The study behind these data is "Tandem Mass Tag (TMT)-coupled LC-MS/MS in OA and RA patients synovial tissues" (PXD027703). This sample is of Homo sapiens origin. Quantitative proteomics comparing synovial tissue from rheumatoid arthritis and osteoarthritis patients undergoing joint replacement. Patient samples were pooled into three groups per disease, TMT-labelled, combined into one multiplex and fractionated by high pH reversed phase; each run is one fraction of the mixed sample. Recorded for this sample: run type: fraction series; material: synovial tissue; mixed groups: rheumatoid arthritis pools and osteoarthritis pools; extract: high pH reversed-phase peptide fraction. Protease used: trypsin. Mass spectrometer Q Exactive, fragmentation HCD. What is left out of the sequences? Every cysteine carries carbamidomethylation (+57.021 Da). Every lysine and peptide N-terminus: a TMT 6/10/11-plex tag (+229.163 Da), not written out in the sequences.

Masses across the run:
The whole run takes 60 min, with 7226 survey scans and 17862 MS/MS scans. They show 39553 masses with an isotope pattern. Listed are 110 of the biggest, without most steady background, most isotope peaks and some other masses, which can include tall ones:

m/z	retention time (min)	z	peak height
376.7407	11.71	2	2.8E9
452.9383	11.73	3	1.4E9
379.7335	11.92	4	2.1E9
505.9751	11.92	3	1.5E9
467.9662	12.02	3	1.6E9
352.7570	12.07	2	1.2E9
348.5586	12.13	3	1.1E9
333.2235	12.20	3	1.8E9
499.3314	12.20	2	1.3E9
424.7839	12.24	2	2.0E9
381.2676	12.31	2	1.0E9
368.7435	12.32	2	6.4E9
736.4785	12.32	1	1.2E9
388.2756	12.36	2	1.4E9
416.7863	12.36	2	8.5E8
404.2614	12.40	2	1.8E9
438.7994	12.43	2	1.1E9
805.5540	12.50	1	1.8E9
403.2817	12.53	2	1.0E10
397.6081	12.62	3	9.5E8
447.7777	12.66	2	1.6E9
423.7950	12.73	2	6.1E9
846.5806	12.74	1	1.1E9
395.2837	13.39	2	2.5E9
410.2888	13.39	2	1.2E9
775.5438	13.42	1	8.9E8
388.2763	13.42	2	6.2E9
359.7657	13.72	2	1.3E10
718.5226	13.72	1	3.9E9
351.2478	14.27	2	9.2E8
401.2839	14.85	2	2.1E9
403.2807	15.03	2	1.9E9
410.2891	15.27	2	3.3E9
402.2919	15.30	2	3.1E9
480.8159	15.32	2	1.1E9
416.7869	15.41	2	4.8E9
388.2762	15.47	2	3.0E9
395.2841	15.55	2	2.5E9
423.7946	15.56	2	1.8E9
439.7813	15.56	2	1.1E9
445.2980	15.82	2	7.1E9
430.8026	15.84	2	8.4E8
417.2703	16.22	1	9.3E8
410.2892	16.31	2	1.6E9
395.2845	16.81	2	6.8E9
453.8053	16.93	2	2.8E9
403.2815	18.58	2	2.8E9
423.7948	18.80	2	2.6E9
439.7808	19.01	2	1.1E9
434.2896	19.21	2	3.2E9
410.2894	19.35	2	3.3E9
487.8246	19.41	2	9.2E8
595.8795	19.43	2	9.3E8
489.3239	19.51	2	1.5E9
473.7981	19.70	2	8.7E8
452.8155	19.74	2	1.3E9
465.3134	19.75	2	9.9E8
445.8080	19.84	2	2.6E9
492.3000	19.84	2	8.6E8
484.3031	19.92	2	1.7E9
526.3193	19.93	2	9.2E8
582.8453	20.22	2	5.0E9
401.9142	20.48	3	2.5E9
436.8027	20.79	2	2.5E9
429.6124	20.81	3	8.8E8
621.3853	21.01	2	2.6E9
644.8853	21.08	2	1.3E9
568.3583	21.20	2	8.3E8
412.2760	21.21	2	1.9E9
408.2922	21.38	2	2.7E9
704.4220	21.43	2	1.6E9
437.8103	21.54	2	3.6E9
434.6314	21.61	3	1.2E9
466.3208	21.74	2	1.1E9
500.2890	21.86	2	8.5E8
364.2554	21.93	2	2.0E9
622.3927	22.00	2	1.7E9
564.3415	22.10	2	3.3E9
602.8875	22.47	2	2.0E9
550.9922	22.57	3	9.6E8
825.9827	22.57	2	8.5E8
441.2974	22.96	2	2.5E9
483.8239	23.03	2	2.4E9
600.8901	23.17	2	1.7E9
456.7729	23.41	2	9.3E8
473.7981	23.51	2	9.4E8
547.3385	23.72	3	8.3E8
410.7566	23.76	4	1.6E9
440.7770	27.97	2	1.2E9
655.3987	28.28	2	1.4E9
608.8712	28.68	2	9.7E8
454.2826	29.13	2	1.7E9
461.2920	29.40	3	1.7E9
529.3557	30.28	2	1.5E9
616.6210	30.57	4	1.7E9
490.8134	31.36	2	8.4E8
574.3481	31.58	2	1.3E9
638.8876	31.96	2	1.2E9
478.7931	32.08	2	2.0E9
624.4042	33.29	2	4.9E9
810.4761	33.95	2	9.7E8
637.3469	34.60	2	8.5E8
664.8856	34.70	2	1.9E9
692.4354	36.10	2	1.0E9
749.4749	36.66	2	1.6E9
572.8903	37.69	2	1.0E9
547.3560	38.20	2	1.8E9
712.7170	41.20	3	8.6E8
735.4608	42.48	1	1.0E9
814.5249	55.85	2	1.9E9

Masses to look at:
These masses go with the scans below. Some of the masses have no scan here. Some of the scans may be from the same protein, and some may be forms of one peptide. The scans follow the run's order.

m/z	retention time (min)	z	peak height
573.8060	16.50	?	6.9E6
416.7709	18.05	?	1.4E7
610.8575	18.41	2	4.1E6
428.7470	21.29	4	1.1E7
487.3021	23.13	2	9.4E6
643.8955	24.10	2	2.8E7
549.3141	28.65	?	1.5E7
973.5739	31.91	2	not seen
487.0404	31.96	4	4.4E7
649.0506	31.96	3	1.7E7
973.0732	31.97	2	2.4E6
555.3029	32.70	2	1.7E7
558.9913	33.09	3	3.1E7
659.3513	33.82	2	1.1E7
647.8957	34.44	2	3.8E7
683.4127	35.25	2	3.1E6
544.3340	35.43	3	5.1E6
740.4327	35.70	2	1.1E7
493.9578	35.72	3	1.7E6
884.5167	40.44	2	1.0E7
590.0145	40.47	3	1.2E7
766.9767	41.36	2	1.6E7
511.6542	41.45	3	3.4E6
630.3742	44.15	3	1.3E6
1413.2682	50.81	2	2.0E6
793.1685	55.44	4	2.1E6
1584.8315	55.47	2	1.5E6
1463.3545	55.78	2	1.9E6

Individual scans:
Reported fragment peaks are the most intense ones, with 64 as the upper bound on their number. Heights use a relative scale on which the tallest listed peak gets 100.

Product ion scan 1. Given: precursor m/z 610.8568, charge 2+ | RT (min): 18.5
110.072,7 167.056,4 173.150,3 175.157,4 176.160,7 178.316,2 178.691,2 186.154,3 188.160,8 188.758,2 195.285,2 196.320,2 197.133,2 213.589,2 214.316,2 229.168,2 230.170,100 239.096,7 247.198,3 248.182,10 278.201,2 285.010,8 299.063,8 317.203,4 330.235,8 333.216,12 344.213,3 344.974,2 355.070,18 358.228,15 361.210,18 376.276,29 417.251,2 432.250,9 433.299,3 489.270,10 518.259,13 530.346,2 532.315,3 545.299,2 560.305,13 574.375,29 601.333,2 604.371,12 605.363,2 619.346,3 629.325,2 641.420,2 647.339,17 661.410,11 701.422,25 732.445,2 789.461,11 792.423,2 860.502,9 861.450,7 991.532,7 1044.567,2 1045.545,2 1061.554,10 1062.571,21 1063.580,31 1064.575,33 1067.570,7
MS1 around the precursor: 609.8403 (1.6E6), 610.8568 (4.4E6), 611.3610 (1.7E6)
Peak assignments: 230.170 cleaved tag, 333.216 a1, 361.210 b1, 376.276 y1, 432.250 b2, 489.270 b3, 532.315 a4, 560.305 b4, 574.375 y3, 619.346 a5, 629.325 b5-H2O, 647.339 b5, 661.410 y4, 732.445 y5, 789.461 y6, 860.502 y7
Peptide: MAGASPTK, probability 0.99

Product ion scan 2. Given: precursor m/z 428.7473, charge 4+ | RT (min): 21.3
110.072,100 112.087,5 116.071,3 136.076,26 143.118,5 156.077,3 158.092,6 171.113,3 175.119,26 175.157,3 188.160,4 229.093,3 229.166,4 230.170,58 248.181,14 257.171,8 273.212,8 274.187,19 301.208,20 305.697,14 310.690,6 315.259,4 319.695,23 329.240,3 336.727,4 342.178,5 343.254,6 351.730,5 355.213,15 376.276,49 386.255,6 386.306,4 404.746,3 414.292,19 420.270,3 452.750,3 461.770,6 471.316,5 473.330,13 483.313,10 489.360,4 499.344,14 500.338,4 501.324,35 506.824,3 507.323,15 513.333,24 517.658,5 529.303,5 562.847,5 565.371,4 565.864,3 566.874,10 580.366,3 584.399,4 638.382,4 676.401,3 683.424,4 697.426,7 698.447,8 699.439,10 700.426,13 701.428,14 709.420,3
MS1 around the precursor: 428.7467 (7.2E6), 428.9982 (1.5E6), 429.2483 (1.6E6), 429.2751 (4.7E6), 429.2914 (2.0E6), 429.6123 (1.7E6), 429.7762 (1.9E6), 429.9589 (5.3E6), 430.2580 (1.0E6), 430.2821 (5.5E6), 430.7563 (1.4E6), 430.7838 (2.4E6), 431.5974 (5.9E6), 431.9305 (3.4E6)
Peak assignments: 110.072 imm(H), 136.076 imm(Y), 143.118 internal-AV-CO, 171.113 internal-AV, 229.093 internal-NN, 230.170 cleaved tag, 257.171 y2++, 273.212 a1, 301.208 b1, 310.690 b4-H2O++, 319.695 b4++, 355.213 b5++, 376.276 y1, 404.746 b6++, 414.292 b2, 452.750 y5++, 461.770 b7++, 473.330 a3, 483.313 b3-H2O, 501.324 b3, 513.333 y2, 638.382 b4, 676.401 y3, 709.420 b5
Peptide: ALSHAVNNYHK, probability 0.99

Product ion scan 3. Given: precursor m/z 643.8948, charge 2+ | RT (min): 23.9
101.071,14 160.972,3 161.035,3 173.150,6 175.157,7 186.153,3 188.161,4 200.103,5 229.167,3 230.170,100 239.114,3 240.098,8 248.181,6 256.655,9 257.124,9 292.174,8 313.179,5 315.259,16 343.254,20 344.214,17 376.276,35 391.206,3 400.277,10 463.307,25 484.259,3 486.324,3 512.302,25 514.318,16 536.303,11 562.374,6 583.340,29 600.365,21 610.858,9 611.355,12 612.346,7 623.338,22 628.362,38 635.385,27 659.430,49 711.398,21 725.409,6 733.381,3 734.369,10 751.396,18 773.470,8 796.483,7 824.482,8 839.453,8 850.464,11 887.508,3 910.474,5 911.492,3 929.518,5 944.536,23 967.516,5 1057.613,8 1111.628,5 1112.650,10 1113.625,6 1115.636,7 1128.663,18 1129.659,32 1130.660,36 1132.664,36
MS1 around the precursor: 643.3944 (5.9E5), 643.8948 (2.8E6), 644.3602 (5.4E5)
Peak assignments: 230.170 cleaved tag, 315.259 a1, 343.254 b1, 376.276 y1, 400.277 b2, 463.307 y2, 486.324 a3, 514.318 b3, 562.374 y3, 600.365 a4, 628.362 b4, 635.385 parent-NH3++, 659.430 y4, 725.409 b5, 773.470 y5, 796.483 a6, 824.482 b6, 887.508 y6, 944.536 y7
Peptide: LGNNPVSK, probability 0.99

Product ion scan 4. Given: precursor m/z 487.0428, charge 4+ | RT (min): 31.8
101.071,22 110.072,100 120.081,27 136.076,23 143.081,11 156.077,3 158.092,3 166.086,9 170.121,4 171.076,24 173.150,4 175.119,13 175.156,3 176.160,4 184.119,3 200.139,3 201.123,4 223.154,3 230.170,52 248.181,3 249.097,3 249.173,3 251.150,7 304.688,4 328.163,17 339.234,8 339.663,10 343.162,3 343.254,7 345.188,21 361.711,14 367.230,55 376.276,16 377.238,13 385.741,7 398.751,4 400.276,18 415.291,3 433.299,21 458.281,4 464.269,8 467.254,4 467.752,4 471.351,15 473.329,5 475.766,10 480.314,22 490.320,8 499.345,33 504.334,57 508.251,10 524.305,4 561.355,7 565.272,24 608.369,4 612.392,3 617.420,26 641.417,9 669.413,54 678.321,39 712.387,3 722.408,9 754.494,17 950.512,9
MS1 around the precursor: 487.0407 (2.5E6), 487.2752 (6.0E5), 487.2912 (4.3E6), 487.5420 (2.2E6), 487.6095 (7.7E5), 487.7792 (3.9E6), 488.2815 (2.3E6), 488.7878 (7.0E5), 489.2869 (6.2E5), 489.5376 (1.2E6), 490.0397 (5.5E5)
Peak assignments: 101.071 imm(Q), 110.072 imm(H), 184.119 b1++, 230.170 cleaved tag, 304.688 b3++, 339.234 a1, 343.162 internal-NID, 361.711 b4++, 367.230 b1, 376.276 y1, 433.299 y2, 467.254 b6-NH3++, 467.752 b6-NH3++ isotope, 475.766 b6++, 480.314 b2, 504.334 y3, 608.369 b3, 617.420 y4, 722.408 b4, 950.512 b6
Peptide: HIQNIDIQHLAGK, probability 0.99

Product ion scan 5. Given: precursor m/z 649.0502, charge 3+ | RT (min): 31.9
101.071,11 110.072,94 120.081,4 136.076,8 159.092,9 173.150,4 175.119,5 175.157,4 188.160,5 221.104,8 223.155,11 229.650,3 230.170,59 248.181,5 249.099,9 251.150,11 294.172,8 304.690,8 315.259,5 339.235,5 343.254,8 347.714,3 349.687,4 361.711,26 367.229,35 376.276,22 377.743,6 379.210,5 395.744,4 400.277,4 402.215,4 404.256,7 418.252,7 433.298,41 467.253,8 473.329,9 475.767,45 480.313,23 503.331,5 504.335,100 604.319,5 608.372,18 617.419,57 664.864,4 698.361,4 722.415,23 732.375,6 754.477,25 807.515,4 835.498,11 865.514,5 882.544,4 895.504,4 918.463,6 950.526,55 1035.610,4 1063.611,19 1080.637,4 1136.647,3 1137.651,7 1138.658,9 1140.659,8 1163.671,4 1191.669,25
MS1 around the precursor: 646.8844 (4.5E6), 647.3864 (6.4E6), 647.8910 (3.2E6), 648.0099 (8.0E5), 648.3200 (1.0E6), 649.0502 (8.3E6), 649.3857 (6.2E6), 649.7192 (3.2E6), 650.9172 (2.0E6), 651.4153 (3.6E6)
Same neutral mass as scan 4, in a different charge state and at about the same time. The peaks in common include scan 4's b4, b4++, b6, b6++, y1, y2, y3 and y4.
Peak assignments: 101.071 imm(Q), 110.072 imm(H), 223.155 internal-HL-CO, 230.170 cleaved tag, 251.150 internal-HL, 304.690 b3++, 339.235 a1, 361.711 b4++, 367.229 b1, 376.276 y1, 377.743 y5++, 379.210 internal-IQH, 418.252 b5++, 433.298 y2, 467.253 b6-NH3++, 475.767 b6++, 480.313 b2, 504.335 y3, 608.372 b3, 617.419 y4, 664.864 b9++, 722.415 b4, 754.477 y5, 835.498 b5, 865.514 y6-NH3, 882.544 y6, 950.526 b6, 1035.610 a7, 1063.611 b7, 1163.671 a8, 1191.669 b8
Peptide: HIQNIDIQHLAGK, probability 0.99

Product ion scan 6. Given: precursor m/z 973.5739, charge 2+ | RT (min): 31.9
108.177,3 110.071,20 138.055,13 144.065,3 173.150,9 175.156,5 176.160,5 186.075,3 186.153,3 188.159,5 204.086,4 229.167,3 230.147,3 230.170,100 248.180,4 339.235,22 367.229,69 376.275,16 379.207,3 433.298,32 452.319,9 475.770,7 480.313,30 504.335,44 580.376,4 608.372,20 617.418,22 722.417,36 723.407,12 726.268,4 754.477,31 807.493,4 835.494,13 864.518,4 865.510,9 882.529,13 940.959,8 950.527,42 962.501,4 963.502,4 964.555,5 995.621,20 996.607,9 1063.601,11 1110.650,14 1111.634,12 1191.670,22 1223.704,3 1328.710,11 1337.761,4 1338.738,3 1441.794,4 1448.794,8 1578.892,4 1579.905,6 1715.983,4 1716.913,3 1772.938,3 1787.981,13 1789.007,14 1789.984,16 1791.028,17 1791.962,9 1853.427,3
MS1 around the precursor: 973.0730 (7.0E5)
Peak assignments: 110.071 imm(H), 230.170 cleaved tag, 339.235 a1, 367.229 b1, 376.275 y1, 379.207 internal-IQH, 433.298 y2, 452.319 a2, 475.770 b6++, 480.313 b2, 504.335 y3, 580.376 a3, 608.372 b3, 617.418 y4, 722.417 b4, 754.477 y5, 835.494 b5, 865.510 y6-NH3, 882.529 y6, 950.527 b6, 964.555 parent-NH3++, 995.621 y7, 1063.601 b7, 1110.650 y8, 1191.670 b8, 1328.710 b9, 1337.761 y10, 1441.794 b10, 1448.794 y11-NH3
Peptide: HIQNIDIQHLAGK isolated at M+1, probability 0.99

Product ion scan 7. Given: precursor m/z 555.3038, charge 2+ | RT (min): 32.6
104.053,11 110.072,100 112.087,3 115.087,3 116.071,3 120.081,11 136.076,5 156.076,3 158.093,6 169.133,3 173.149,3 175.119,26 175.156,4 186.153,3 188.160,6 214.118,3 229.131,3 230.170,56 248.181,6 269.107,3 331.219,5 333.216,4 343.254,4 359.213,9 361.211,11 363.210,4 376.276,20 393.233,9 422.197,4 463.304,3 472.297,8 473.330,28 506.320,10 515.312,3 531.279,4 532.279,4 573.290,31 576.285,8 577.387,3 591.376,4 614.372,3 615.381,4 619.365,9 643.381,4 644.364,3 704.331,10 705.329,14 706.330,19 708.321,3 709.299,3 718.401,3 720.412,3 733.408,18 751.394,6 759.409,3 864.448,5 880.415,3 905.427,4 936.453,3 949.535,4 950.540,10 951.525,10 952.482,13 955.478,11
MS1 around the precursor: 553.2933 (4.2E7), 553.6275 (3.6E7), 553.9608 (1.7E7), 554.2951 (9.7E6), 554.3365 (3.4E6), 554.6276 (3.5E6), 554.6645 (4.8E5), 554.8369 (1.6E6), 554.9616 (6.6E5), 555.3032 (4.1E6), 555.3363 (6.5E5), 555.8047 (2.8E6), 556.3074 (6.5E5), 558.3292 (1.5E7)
Peak assignments: 104.053 imm(M), 112.087 imm(R-NH3), 120.081 imm(F), 158.093 y1-NH3, 175.119 y1, 229.131 y2-NH3, 230.170 cleaved tag, 331.219 a1, 359.213 b1, 472.297 b2, 591.376 a3, 619.365 b3, 733.408 b4, 751.394 y6, 864.448 b5
Peptide: EIFNMAR, probability 0.99

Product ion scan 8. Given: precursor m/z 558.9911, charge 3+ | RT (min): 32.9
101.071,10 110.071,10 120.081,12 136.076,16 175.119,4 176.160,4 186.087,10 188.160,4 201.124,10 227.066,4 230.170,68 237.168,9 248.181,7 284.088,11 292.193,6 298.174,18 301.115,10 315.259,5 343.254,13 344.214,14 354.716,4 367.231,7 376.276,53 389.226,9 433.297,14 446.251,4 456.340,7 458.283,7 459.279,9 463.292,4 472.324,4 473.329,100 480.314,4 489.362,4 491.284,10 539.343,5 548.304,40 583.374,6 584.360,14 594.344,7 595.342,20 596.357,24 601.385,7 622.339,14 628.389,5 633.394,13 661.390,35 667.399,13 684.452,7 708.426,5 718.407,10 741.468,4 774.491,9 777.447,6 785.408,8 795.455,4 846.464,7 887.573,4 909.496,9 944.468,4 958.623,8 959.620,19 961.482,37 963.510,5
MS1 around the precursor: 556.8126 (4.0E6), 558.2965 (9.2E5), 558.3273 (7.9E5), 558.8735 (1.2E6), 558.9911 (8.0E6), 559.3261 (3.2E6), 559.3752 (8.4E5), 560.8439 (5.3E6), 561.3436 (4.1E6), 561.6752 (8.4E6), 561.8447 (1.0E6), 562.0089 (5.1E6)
Peak assignments: 110.071 imm(H), 136.076 imm(Y), 230.170 cleaved tag, 298.174 b3++, 354.716 b4++, 367.231 b1, 376.276 y1, 389.226 b5-H2O++, 446.251 b6-H2O++, 480.314 b2, 539.343 y2, 595.342 b3, 596.357 y3, 667.399 y4, 708.426 b4, 777.447 b5-H2O, 795.455 b5, 909.496 b6
Peptide: HLDLSNVAGYK, probability 0.99
Likely also present: NFGIGQDIQPK [z=3] - 473.329 y2, 491.284 b2, 548.304 b3, 601.385 y3, 661.390 b4, 718.407 b5, 846.464 b6

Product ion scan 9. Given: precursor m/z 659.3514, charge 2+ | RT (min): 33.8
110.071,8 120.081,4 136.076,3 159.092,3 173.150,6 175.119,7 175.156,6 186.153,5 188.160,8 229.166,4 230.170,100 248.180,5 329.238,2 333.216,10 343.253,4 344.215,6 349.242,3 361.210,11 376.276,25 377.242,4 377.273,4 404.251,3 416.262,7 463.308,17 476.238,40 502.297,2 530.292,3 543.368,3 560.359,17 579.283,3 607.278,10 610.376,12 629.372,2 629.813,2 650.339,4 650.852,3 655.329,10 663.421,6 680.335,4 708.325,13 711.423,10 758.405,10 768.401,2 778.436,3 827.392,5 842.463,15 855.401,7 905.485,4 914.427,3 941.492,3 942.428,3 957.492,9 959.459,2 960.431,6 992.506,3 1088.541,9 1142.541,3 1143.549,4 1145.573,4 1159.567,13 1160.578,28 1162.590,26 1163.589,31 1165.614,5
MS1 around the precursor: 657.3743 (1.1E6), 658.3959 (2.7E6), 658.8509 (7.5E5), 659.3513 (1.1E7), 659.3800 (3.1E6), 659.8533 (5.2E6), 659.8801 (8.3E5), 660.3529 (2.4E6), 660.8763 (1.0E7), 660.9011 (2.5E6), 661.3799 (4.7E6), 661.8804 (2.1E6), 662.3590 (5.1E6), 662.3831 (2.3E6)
Peak assignments: 120.081 imm(F), 230.170 cleaved tag, 333.216 a1, 361.210 b1, 376.276 y1, 463.308 y2, 476.238 b2, 579.283 a3, 607.278 b3, 610.376 y3, 680.335 a4, 708.325 b4, 711.423 y4, 842.463 y5, 855.401 b5, 914.427 a6, 942.428 b6, 957.492 y6
Peptide: MDMTFSK, probability 0.99

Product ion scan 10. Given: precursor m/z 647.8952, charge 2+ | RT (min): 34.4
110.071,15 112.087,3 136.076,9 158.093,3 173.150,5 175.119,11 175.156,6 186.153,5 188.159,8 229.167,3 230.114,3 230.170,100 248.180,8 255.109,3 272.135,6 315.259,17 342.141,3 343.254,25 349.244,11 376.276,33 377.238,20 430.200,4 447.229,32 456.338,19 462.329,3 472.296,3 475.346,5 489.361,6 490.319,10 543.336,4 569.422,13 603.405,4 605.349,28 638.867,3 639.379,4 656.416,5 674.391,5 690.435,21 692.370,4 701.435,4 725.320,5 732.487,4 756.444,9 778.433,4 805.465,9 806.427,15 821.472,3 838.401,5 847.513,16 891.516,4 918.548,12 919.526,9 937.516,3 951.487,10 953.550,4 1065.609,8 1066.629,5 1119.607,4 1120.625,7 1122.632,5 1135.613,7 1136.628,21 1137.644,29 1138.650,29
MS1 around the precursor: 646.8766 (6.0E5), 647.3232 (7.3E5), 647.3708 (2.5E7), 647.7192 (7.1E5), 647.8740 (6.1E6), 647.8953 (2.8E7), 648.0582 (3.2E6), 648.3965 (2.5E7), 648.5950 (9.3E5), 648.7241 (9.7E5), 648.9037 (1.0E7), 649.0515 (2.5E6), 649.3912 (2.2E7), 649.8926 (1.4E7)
Peak assignments: 230.170 cleaved tag, 349.244 a1, 376.276 y1, 377.238 b1, 462.329 a2, 489.361 y2, 490.319 b2, 603.405 y3, 605.349 b3, 639.379 parent-NH3++, 690.435 y4, 778.433 a5, 805.465 y5, 806.427 b5, 918.548 y6
Peptide: FLDSNIK, probability 0.99
Likely also present: LLIYDASNR [z=2] - 175.119 y1, 447.229 y4, 456.338 b2, 569.422 b3, 725.320 y6, 732.487 b4, 838.401 y7, 847.513 b5, 951.487 y8

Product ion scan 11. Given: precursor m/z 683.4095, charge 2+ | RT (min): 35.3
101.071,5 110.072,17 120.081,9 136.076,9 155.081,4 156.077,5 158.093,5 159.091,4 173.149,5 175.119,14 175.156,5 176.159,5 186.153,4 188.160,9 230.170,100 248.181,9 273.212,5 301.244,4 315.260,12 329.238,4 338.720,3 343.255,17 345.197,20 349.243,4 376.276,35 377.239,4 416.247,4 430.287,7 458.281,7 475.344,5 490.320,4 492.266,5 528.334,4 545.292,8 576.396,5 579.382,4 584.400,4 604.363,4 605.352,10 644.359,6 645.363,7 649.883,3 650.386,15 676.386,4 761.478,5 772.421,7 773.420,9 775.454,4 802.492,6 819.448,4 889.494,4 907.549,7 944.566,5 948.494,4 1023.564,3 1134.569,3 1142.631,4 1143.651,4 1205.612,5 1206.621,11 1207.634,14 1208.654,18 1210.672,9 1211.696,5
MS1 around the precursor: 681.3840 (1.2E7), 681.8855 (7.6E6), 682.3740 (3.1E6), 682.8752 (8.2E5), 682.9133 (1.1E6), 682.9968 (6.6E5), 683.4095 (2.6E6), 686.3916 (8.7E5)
Peak assignments: 120.081 imm(F), 230.170 cleaved tag, 315.260 a1, 343.255 b1, 376.276 y1, 490.320 b2, 605.352 b3, 676.386 b4, 761.478 y5, 775.454 b5, 889.494 b6, 1023.564 y7
Peptide: LFDAVNTK, probability 0.99

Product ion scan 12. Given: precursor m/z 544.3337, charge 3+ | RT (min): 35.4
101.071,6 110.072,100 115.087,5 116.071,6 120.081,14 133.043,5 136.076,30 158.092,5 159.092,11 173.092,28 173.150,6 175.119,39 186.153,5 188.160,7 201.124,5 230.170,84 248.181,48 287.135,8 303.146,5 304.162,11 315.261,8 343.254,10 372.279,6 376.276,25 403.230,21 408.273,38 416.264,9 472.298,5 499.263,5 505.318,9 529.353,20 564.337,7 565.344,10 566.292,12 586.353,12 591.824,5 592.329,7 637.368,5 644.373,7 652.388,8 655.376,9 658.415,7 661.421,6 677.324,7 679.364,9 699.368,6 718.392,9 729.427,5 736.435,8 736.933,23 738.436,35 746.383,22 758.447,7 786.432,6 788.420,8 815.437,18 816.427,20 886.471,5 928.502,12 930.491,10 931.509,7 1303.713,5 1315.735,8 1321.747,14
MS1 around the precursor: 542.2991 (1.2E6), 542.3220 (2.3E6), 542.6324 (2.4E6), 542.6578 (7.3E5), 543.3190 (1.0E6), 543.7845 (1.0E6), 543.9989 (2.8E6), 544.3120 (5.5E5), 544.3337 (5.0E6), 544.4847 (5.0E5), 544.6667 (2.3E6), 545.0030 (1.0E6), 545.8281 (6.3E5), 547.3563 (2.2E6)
Peak assignments: 120.081 imm(F), 136.076 imm(Y), 230.170 cleaved tag, 315.261 a1, 343.254 b1, 376.276 y1, 408.273 b3++, 505.318 y2, 644.373 y6++, 652.388 y3
Peptide: IKDYFEK isolated at M+1, probability 0.90

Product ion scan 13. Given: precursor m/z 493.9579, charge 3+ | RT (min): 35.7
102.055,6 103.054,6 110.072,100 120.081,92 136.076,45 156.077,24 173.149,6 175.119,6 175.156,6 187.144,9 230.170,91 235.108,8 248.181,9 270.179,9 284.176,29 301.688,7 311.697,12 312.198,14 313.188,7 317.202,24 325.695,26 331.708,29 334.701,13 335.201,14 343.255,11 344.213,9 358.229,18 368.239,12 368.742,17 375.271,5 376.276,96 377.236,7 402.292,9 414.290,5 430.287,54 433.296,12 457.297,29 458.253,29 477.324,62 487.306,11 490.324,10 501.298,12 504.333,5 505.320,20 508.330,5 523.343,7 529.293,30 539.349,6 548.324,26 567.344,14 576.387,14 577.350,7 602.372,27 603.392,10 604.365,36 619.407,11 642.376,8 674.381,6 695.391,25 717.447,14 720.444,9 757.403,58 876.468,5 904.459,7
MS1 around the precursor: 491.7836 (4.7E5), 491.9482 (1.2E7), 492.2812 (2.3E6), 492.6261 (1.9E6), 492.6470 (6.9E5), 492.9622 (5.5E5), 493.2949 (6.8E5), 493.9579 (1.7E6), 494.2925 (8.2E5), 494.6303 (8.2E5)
Peak assignments: 120.081 imm(F), 230.170 cleaved tag, 344.213 b1, 376.276 y1, 458.253 b2, 477.324 y2, 501.298 a3, 529.293 b3, 576.387 y3, 642.376 b4, 757.403 b5, 904.459 b6
Peptide: NNALDFVTK, probability 0.99

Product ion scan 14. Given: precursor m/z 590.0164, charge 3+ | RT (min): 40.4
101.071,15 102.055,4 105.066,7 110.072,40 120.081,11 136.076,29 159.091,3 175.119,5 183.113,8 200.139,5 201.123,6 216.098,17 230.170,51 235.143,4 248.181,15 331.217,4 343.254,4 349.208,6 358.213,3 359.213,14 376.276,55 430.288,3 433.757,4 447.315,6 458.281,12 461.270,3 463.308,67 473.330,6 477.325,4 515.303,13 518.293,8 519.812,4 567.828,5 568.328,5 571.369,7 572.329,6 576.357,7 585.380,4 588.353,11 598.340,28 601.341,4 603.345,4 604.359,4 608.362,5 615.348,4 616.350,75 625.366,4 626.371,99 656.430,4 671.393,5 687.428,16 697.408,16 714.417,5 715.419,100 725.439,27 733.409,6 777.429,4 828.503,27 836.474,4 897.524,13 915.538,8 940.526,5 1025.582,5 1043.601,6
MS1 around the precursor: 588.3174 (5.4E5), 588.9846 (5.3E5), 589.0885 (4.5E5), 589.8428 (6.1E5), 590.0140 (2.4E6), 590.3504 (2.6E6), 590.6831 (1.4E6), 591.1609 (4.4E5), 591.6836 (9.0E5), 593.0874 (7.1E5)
Peak assignments: 101.071 imm(Q), 102.055 imm(E), 136.076 imm(Y), 183.113 internal-TV-H2O, 201.123 internal-TV, 216.098 internal-SQ, 230.170 cleaved tag, 331.217 a1, 359.213 b1, 376.276 y1, 430.288 a2, 458.281 b2, 463.308 y2, 515.303 b3, 568.328 y8-NH3++, 588.353 a4, 598.340 b4-H2O, 608.362 y3-H2O, 616.350 b4, 626.371 y3, 687.428 a5, 697.408 b5-H2O, 715.419 b5, 725.439 y4, 828.503 b6, 836.474 y5-NH3, 897.524 b7-H2O, 915.538 b7, 940.526 y6, 1025.582 b8-H2O, 1043.601 b8
Peptide: EVGTVLSQVYSK, probability 0.99

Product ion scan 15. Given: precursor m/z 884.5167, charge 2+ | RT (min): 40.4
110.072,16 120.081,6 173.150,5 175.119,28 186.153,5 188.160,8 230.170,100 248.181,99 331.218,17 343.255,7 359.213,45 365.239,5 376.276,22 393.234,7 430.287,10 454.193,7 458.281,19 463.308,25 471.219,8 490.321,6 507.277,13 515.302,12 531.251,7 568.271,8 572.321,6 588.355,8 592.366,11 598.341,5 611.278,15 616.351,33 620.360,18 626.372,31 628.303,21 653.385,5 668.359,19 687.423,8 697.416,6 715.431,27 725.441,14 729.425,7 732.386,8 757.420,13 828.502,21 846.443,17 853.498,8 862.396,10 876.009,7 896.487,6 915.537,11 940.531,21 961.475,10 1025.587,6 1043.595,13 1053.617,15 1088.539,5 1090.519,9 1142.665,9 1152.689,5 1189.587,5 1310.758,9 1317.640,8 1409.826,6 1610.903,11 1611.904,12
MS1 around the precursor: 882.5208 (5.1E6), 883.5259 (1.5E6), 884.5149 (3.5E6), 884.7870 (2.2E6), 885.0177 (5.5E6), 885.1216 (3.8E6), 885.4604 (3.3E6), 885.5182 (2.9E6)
The same neutral mass as scan 14, in a different charge state and at about the same time. The peaks in common include that scan's b6, b7, b8, y1, y2, y3, y4 and y6.
Peak assignments: 230.170 cleaved tag, 331.218 a1, 359.213 b1, 376.276 y1, 430.287 a2, 458.281 b2, 463.308 y2, 515.302 b3, 588.355 a4, 598.341 b4-H2O, 616.351 b4, 626.372 y3, 697.416 b5-H2O, 725.441 y4, 828.502 b6, 853.498 y5, 876.009 parent-NH3++, 915.537 b7, 940.531 y6, 1025.587 b8-H2O, 1043.595 b8, 1053.617 y7, 1142.665 b9, 1152.689 y8, 1310.758 y10, 1409.826 y11
Peptide: EVGTVLSQVYSK, probability 0.99

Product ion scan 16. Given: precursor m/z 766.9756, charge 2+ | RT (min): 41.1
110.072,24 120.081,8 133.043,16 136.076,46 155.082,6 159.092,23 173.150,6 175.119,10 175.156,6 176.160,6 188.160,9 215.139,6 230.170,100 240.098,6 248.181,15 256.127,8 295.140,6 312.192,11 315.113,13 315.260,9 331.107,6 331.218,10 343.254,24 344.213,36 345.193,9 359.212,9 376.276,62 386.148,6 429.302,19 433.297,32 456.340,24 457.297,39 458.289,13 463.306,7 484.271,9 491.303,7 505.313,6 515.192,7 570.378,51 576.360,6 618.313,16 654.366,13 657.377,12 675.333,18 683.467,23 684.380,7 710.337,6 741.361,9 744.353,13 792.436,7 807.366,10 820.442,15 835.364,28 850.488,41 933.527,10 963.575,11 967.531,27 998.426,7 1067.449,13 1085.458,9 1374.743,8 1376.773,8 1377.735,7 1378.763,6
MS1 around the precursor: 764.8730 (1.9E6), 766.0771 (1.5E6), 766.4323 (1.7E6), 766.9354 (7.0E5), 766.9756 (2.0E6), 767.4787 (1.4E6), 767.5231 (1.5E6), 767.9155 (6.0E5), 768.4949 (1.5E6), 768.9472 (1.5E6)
Peak assignments: 136.076 imm(Y), 230.170 cleaved tag, 344.213 b1, 376.276 y1, 429.302 a2, 457.297 b2, 491.303 y2, 570.378 b3, 654.366 y3, 683.467 b4, 850.488 y5, 963.575 y6
Peptide: NIILPVYDK, probability 0.99

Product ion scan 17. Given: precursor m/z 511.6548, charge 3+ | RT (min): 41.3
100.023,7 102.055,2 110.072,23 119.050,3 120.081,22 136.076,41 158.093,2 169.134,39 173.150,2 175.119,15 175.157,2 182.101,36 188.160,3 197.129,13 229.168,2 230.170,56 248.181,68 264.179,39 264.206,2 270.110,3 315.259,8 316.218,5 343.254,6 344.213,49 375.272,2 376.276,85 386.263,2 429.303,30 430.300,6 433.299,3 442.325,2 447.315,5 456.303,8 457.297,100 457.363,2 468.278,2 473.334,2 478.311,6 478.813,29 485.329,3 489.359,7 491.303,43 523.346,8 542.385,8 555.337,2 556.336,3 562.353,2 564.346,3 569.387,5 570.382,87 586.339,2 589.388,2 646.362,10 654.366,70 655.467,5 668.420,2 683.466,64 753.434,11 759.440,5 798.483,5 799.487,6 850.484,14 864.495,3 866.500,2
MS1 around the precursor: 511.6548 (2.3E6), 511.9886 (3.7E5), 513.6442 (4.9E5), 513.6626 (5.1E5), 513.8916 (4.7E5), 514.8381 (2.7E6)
The same neutral mass as scan 16, at another charge and at about the same time. Shared peaks include that scan's b1, b2, b3, b4, y1, y2, y3 and y5.
Peak assignments: 136.076 imm(Y), 169.134 internal-PV-CO, 197.129 internal-PV, 230.170 cleaved tag, 316.218 a1, 344.213 b1, 376.276 y1, 429.303 a2, 457.297 b2, 491.303 y2, 542.385 a3, 570.382 b3, 654.366 y3, 655.467 a4, 683.466 b4, 753.434 y4, 850.484 y5
Peptide: NIILPVYDK, probability 0.99

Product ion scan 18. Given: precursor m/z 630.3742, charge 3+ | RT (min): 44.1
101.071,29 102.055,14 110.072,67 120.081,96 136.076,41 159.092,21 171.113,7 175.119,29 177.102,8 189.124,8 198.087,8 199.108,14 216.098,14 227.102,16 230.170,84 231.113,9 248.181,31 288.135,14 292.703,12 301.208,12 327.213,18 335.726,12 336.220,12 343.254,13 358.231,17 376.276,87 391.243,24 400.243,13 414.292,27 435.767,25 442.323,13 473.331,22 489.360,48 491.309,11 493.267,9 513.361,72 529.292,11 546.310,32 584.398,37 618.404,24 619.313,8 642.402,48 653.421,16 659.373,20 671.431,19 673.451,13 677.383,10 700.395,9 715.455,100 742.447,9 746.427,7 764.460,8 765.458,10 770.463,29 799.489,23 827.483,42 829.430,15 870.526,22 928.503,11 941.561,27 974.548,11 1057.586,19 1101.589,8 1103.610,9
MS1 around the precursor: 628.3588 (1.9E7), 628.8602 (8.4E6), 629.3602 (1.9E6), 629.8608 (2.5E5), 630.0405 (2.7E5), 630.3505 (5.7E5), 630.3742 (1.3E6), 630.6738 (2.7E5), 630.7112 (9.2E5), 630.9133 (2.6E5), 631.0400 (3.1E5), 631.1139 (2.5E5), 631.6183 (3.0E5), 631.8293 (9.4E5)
Peak assignments: 101.071 imm(Q), 102.055 imm(E), 120.081 imm(F), 199.108 internal-PE-CO, 227.102 internal-PE, 230.170 cleaved tag, 301.208 b1, 358.231 y4++, 376.276 y1, 414.292 b2, 489.360 y2, 513.361 b3, 618.404 y3, 642.402 b4, 715.455 y4, 770.463 b5, 799.489 a6, 827.483 b6, 974.548 b7, 1057.586 b8-H2O
Peptide: ALVEQGFTVPEIK, probability 0.99

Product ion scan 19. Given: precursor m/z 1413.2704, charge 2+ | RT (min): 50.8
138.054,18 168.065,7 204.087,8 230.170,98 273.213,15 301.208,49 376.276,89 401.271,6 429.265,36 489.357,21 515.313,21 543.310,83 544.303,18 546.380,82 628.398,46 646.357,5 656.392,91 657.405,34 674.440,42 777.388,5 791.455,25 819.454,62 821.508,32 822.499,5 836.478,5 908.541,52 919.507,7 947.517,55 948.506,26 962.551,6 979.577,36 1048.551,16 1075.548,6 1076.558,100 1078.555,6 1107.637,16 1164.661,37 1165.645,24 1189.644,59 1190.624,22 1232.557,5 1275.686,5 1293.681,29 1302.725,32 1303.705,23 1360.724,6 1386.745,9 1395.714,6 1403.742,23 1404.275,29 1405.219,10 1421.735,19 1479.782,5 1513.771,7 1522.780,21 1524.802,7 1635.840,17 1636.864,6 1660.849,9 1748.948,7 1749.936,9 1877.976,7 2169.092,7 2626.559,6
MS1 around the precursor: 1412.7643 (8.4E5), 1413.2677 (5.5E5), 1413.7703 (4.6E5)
Peak assignments: 230.170 cleaved tag, 273.213 a1, 301.208 b1, 376.276 y1, 401.271 a2, 429.265 b2, 489.357 y2, 515.313 a3, 543.310 b3, 546.380 y3, 628.398 a4, 656.392 b4, 657.405 y4-NH3, 674.440 y4, 819.454 b5, 821.508 y5, 908.541 y6, 947.517 b6, 962.551 y7-NH3, 979.577 y7, 1076.558 b7, 1107.637 y8, 1164.661 y9, 1189.644 b8, 1275.686 y10-H2O, 1302.725 b9, 1386.745 b10-NH3
Peptide: AQNLYQELLTQEGQASFQGLK isolated at M+1, probability 0.99

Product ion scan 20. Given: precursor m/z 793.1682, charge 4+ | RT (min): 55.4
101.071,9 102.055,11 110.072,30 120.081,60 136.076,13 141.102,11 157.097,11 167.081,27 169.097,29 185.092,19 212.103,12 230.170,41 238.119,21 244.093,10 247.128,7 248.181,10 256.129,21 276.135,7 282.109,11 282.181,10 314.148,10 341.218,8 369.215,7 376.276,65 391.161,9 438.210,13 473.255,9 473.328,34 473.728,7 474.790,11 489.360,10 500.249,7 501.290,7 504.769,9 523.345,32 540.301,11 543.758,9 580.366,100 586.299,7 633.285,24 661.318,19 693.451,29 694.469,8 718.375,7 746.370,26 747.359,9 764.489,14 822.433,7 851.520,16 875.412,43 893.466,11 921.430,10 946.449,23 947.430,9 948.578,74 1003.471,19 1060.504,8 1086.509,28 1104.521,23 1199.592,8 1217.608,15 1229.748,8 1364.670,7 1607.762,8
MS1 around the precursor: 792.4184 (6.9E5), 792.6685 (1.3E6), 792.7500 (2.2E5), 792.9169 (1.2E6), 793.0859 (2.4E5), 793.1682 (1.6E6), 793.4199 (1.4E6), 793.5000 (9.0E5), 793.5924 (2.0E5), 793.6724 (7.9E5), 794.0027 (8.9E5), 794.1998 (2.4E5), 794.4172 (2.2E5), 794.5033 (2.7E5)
Peak assignments: 101.071 imm(Q), 102.055 imm(E), 120.081 imm(F), 141.102 internal-PA-CO, 157.097 internal-PS-CO, 167.081 internal-PS-H2O, 169.097 internal-PA, 185.092 internal-PS, 230.170 cleaved tag, 238.119 internal-PSA-H2O, 244.093 internal-QD, 256.129 internal-PSA, 276.135 internal-FQ, 282.181 internal-PAI, 369.215 internal-AIPS, 376.276 y1, 391.161 internal-FQD, 473.255 b2, 474.790 y7++, 500.249 internal-PSFPA, 523.345 y2, 580.366 y3, 633.285 b3, 693.451 y4, 718.375 a4, 746.370 b4, 764.489 y5, 851.520 y6, 875.412 b5, 946.449 b6, 948.578 y7, 1003.471 b7, 1086.509 b8-H2O, 1104.521 b8, 1199.592 b9-H2O, 1217.608 b9, 1229.748 y10, 1364.670 b10, 1607.762 b12
Peptide: NECLEAGTLFQDPSFPAIPSALGFK isolated at M+2, probability 0.95

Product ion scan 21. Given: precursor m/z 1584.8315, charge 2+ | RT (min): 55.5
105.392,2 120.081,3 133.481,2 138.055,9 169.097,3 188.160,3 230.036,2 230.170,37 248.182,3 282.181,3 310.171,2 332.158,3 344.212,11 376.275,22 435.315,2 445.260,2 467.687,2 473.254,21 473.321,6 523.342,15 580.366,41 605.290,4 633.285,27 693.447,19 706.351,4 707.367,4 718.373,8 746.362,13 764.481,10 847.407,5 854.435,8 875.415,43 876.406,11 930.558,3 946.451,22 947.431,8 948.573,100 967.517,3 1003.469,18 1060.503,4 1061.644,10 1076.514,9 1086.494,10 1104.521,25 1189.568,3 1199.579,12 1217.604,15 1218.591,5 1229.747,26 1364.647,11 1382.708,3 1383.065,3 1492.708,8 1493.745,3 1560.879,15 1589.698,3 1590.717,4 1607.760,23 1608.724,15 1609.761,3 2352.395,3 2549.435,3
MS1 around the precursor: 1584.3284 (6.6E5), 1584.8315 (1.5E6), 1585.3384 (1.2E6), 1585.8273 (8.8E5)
Peak assignments: 120.081 imm(F), 169.097 internal-PA, 230.170 cleaved tag, 282.181 internal-PAI, 332.158 internal-PSF, 344.212 b1, 376.275 y1, 445.260 a2, 473.254 b2, 523.342 y2, 580.366 y3, 605.290 a3, 633.285 b3, 693.447 y4, 718.373 a4, 746.362 b4, 764.481 y5, 875.415 b5, 930.558 y7-H2O, 946.451 b6, 948.573 y7, 967.517 y16-NH3++, 1003.469 b7, 1061.644 y8, 1086.494 b8-H2O, 1104.521 b8, 1199.579 b9-H2O, 1217.604 b9, 1229.747 y10, 1364.647 b10, 1492.708 b11, 1560.879 y13, 1590.717 b12-NH3, 1607.760 b12
Peptide: NECLEAGTLFQDPSFPAIPSALGFK isolated at M+1, probability 0.99

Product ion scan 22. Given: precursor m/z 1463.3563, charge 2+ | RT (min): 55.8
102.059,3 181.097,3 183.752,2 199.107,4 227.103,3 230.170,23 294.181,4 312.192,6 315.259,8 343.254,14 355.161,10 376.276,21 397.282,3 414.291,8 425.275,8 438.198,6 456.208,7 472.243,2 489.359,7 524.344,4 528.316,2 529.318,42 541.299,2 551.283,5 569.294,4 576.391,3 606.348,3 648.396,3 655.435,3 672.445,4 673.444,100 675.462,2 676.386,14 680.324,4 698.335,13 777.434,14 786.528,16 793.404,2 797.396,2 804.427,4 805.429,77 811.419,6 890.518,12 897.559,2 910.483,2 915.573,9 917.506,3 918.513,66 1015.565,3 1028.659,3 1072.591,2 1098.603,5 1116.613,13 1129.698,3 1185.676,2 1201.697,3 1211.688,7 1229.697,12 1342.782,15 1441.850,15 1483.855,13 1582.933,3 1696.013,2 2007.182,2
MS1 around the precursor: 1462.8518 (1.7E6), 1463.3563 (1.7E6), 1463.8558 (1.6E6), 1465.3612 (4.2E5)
Peak assignments: 181.097 internal-PT-H2O, 199.107 internal-PT, 227.103 internal-PE, 230.170 cleaved tag, 294.181 internal-LPT-H2O, 312.192 internal-LPT, 315.259 a1, 343.254 b1, 355.161 internal-PEQ, 376.276 y1, 414.291 b2, 425.275 internal-LPTI, 456.208 internal-PEQT, 472.243 internal-EQTI, 489.359 y2, 524.344 internal-PTIIV, 529.318 b3, 569.294 internal-PEQTI, 576.391 y3, 648.396 a4, 655.435 y4-H2O, 673.444 y4, 676.386 b4, 698.335 internal-PEQTIE, 777.434 a5, 786.528 y5, 805.429 b5, 890.518 a6, 897.559 y6-H2O, 915.573 y6, 918.513 b6, 1015.565 b7, 1028.659 y7, 1098.603 b8-H2O, 1116.613 b8, 1129.698 y8, 1201.697 a9, 1211.688 b9-H2O, 1229.697 b9, 1342.782 b10, 1441.850 b11, 1483.855 y11, 1582.933 y12, 1696.013 y13, 2007.182 y16
Peptide: IADFELPTIIVPEQTIEIPSIK isolated at M+1, probability 0.99

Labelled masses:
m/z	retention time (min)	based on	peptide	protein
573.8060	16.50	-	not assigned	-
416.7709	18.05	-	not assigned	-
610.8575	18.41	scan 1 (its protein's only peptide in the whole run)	MAGASPTK	OS9 (rests on one peptide)
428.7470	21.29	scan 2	ALSHAVNNYHK	APOB
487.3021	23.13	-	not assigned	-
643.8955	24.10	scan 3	LGNNPVSK	APOB
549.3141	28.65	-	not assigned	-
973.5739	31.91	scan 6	HIQNIDIQHLAGK isolated at M+1	APOB
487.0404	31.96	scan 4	HIQNIDIQHLAGK	APOB
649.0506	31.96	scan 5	HIQNIDIQHLAGK	APOB
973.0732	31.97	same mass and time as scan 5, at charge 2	HIQNIDIQHLAGK	APOB
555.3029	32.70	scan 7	EIFNMAR	APOB
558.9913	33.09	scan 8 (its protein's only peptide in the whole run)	HLDLSNVAGYK	PACSIN2 (rests on one peptide)
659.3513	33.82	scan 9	MDMTFSK	APOB
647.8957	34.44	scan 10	FLDSNIK	APOB
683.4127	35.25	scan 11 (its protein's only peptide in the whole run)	LFDAVNTK	RBM26 (rests on one peptide)
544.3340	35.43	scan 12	IKDYFEK isolated at M+1	APOB (or a close relative)
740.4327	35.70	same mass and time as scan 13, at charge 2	NNALDFVTK	APOB
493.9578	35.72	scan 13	NNALDFVTK	APOB
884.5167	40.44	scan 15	EVGTVLSQVYSK	APOB
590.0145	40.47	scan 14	EVGTVLSQVYSK	APOB
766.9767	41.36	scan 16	NIILPVYDK	APOB
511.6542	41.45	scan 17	NIILPVYDK	APOB
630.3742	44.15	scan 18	ALVEQGFTVPEIK	APOB
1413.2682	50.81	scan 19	AQNLYQELLTQEGQASFQGLK isolated at M+1	APOB
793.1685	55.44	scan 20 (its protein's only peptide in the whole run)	NECLEAGTLFQDPSFPAIPSALGFK isolated at M+2	CAPN2 (rests on one peptide)
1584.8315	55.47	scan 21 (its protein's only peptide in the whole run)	NECLEAGTLFQDPSFPAIPSALGFK isolated at M+1	CAPN2 (rests on one peptide)
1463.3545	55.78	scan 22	IADFELPTIIVPEQTIEIPSIK isolated at M+1	APOB

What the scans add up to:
- Scans 2, 3, 4, 5, 6, 7, 9, 10, 12, 13, 14, 15, 16, 17, 18, 19 and 22: 13 peptides of Apolipoprotein B-100 (APOB, P04114). These scans cover residues 428-434, 444-454, 1430-1436, 1443-1450, 1587-1593, 2272-2284, 2386-2392, 2579-2591, 3213-3221, 3674-3682, 3847-3868, 4148-4168 and 4223-4234 of its 4563 residues. 1 of the peptides could also come from a close relative.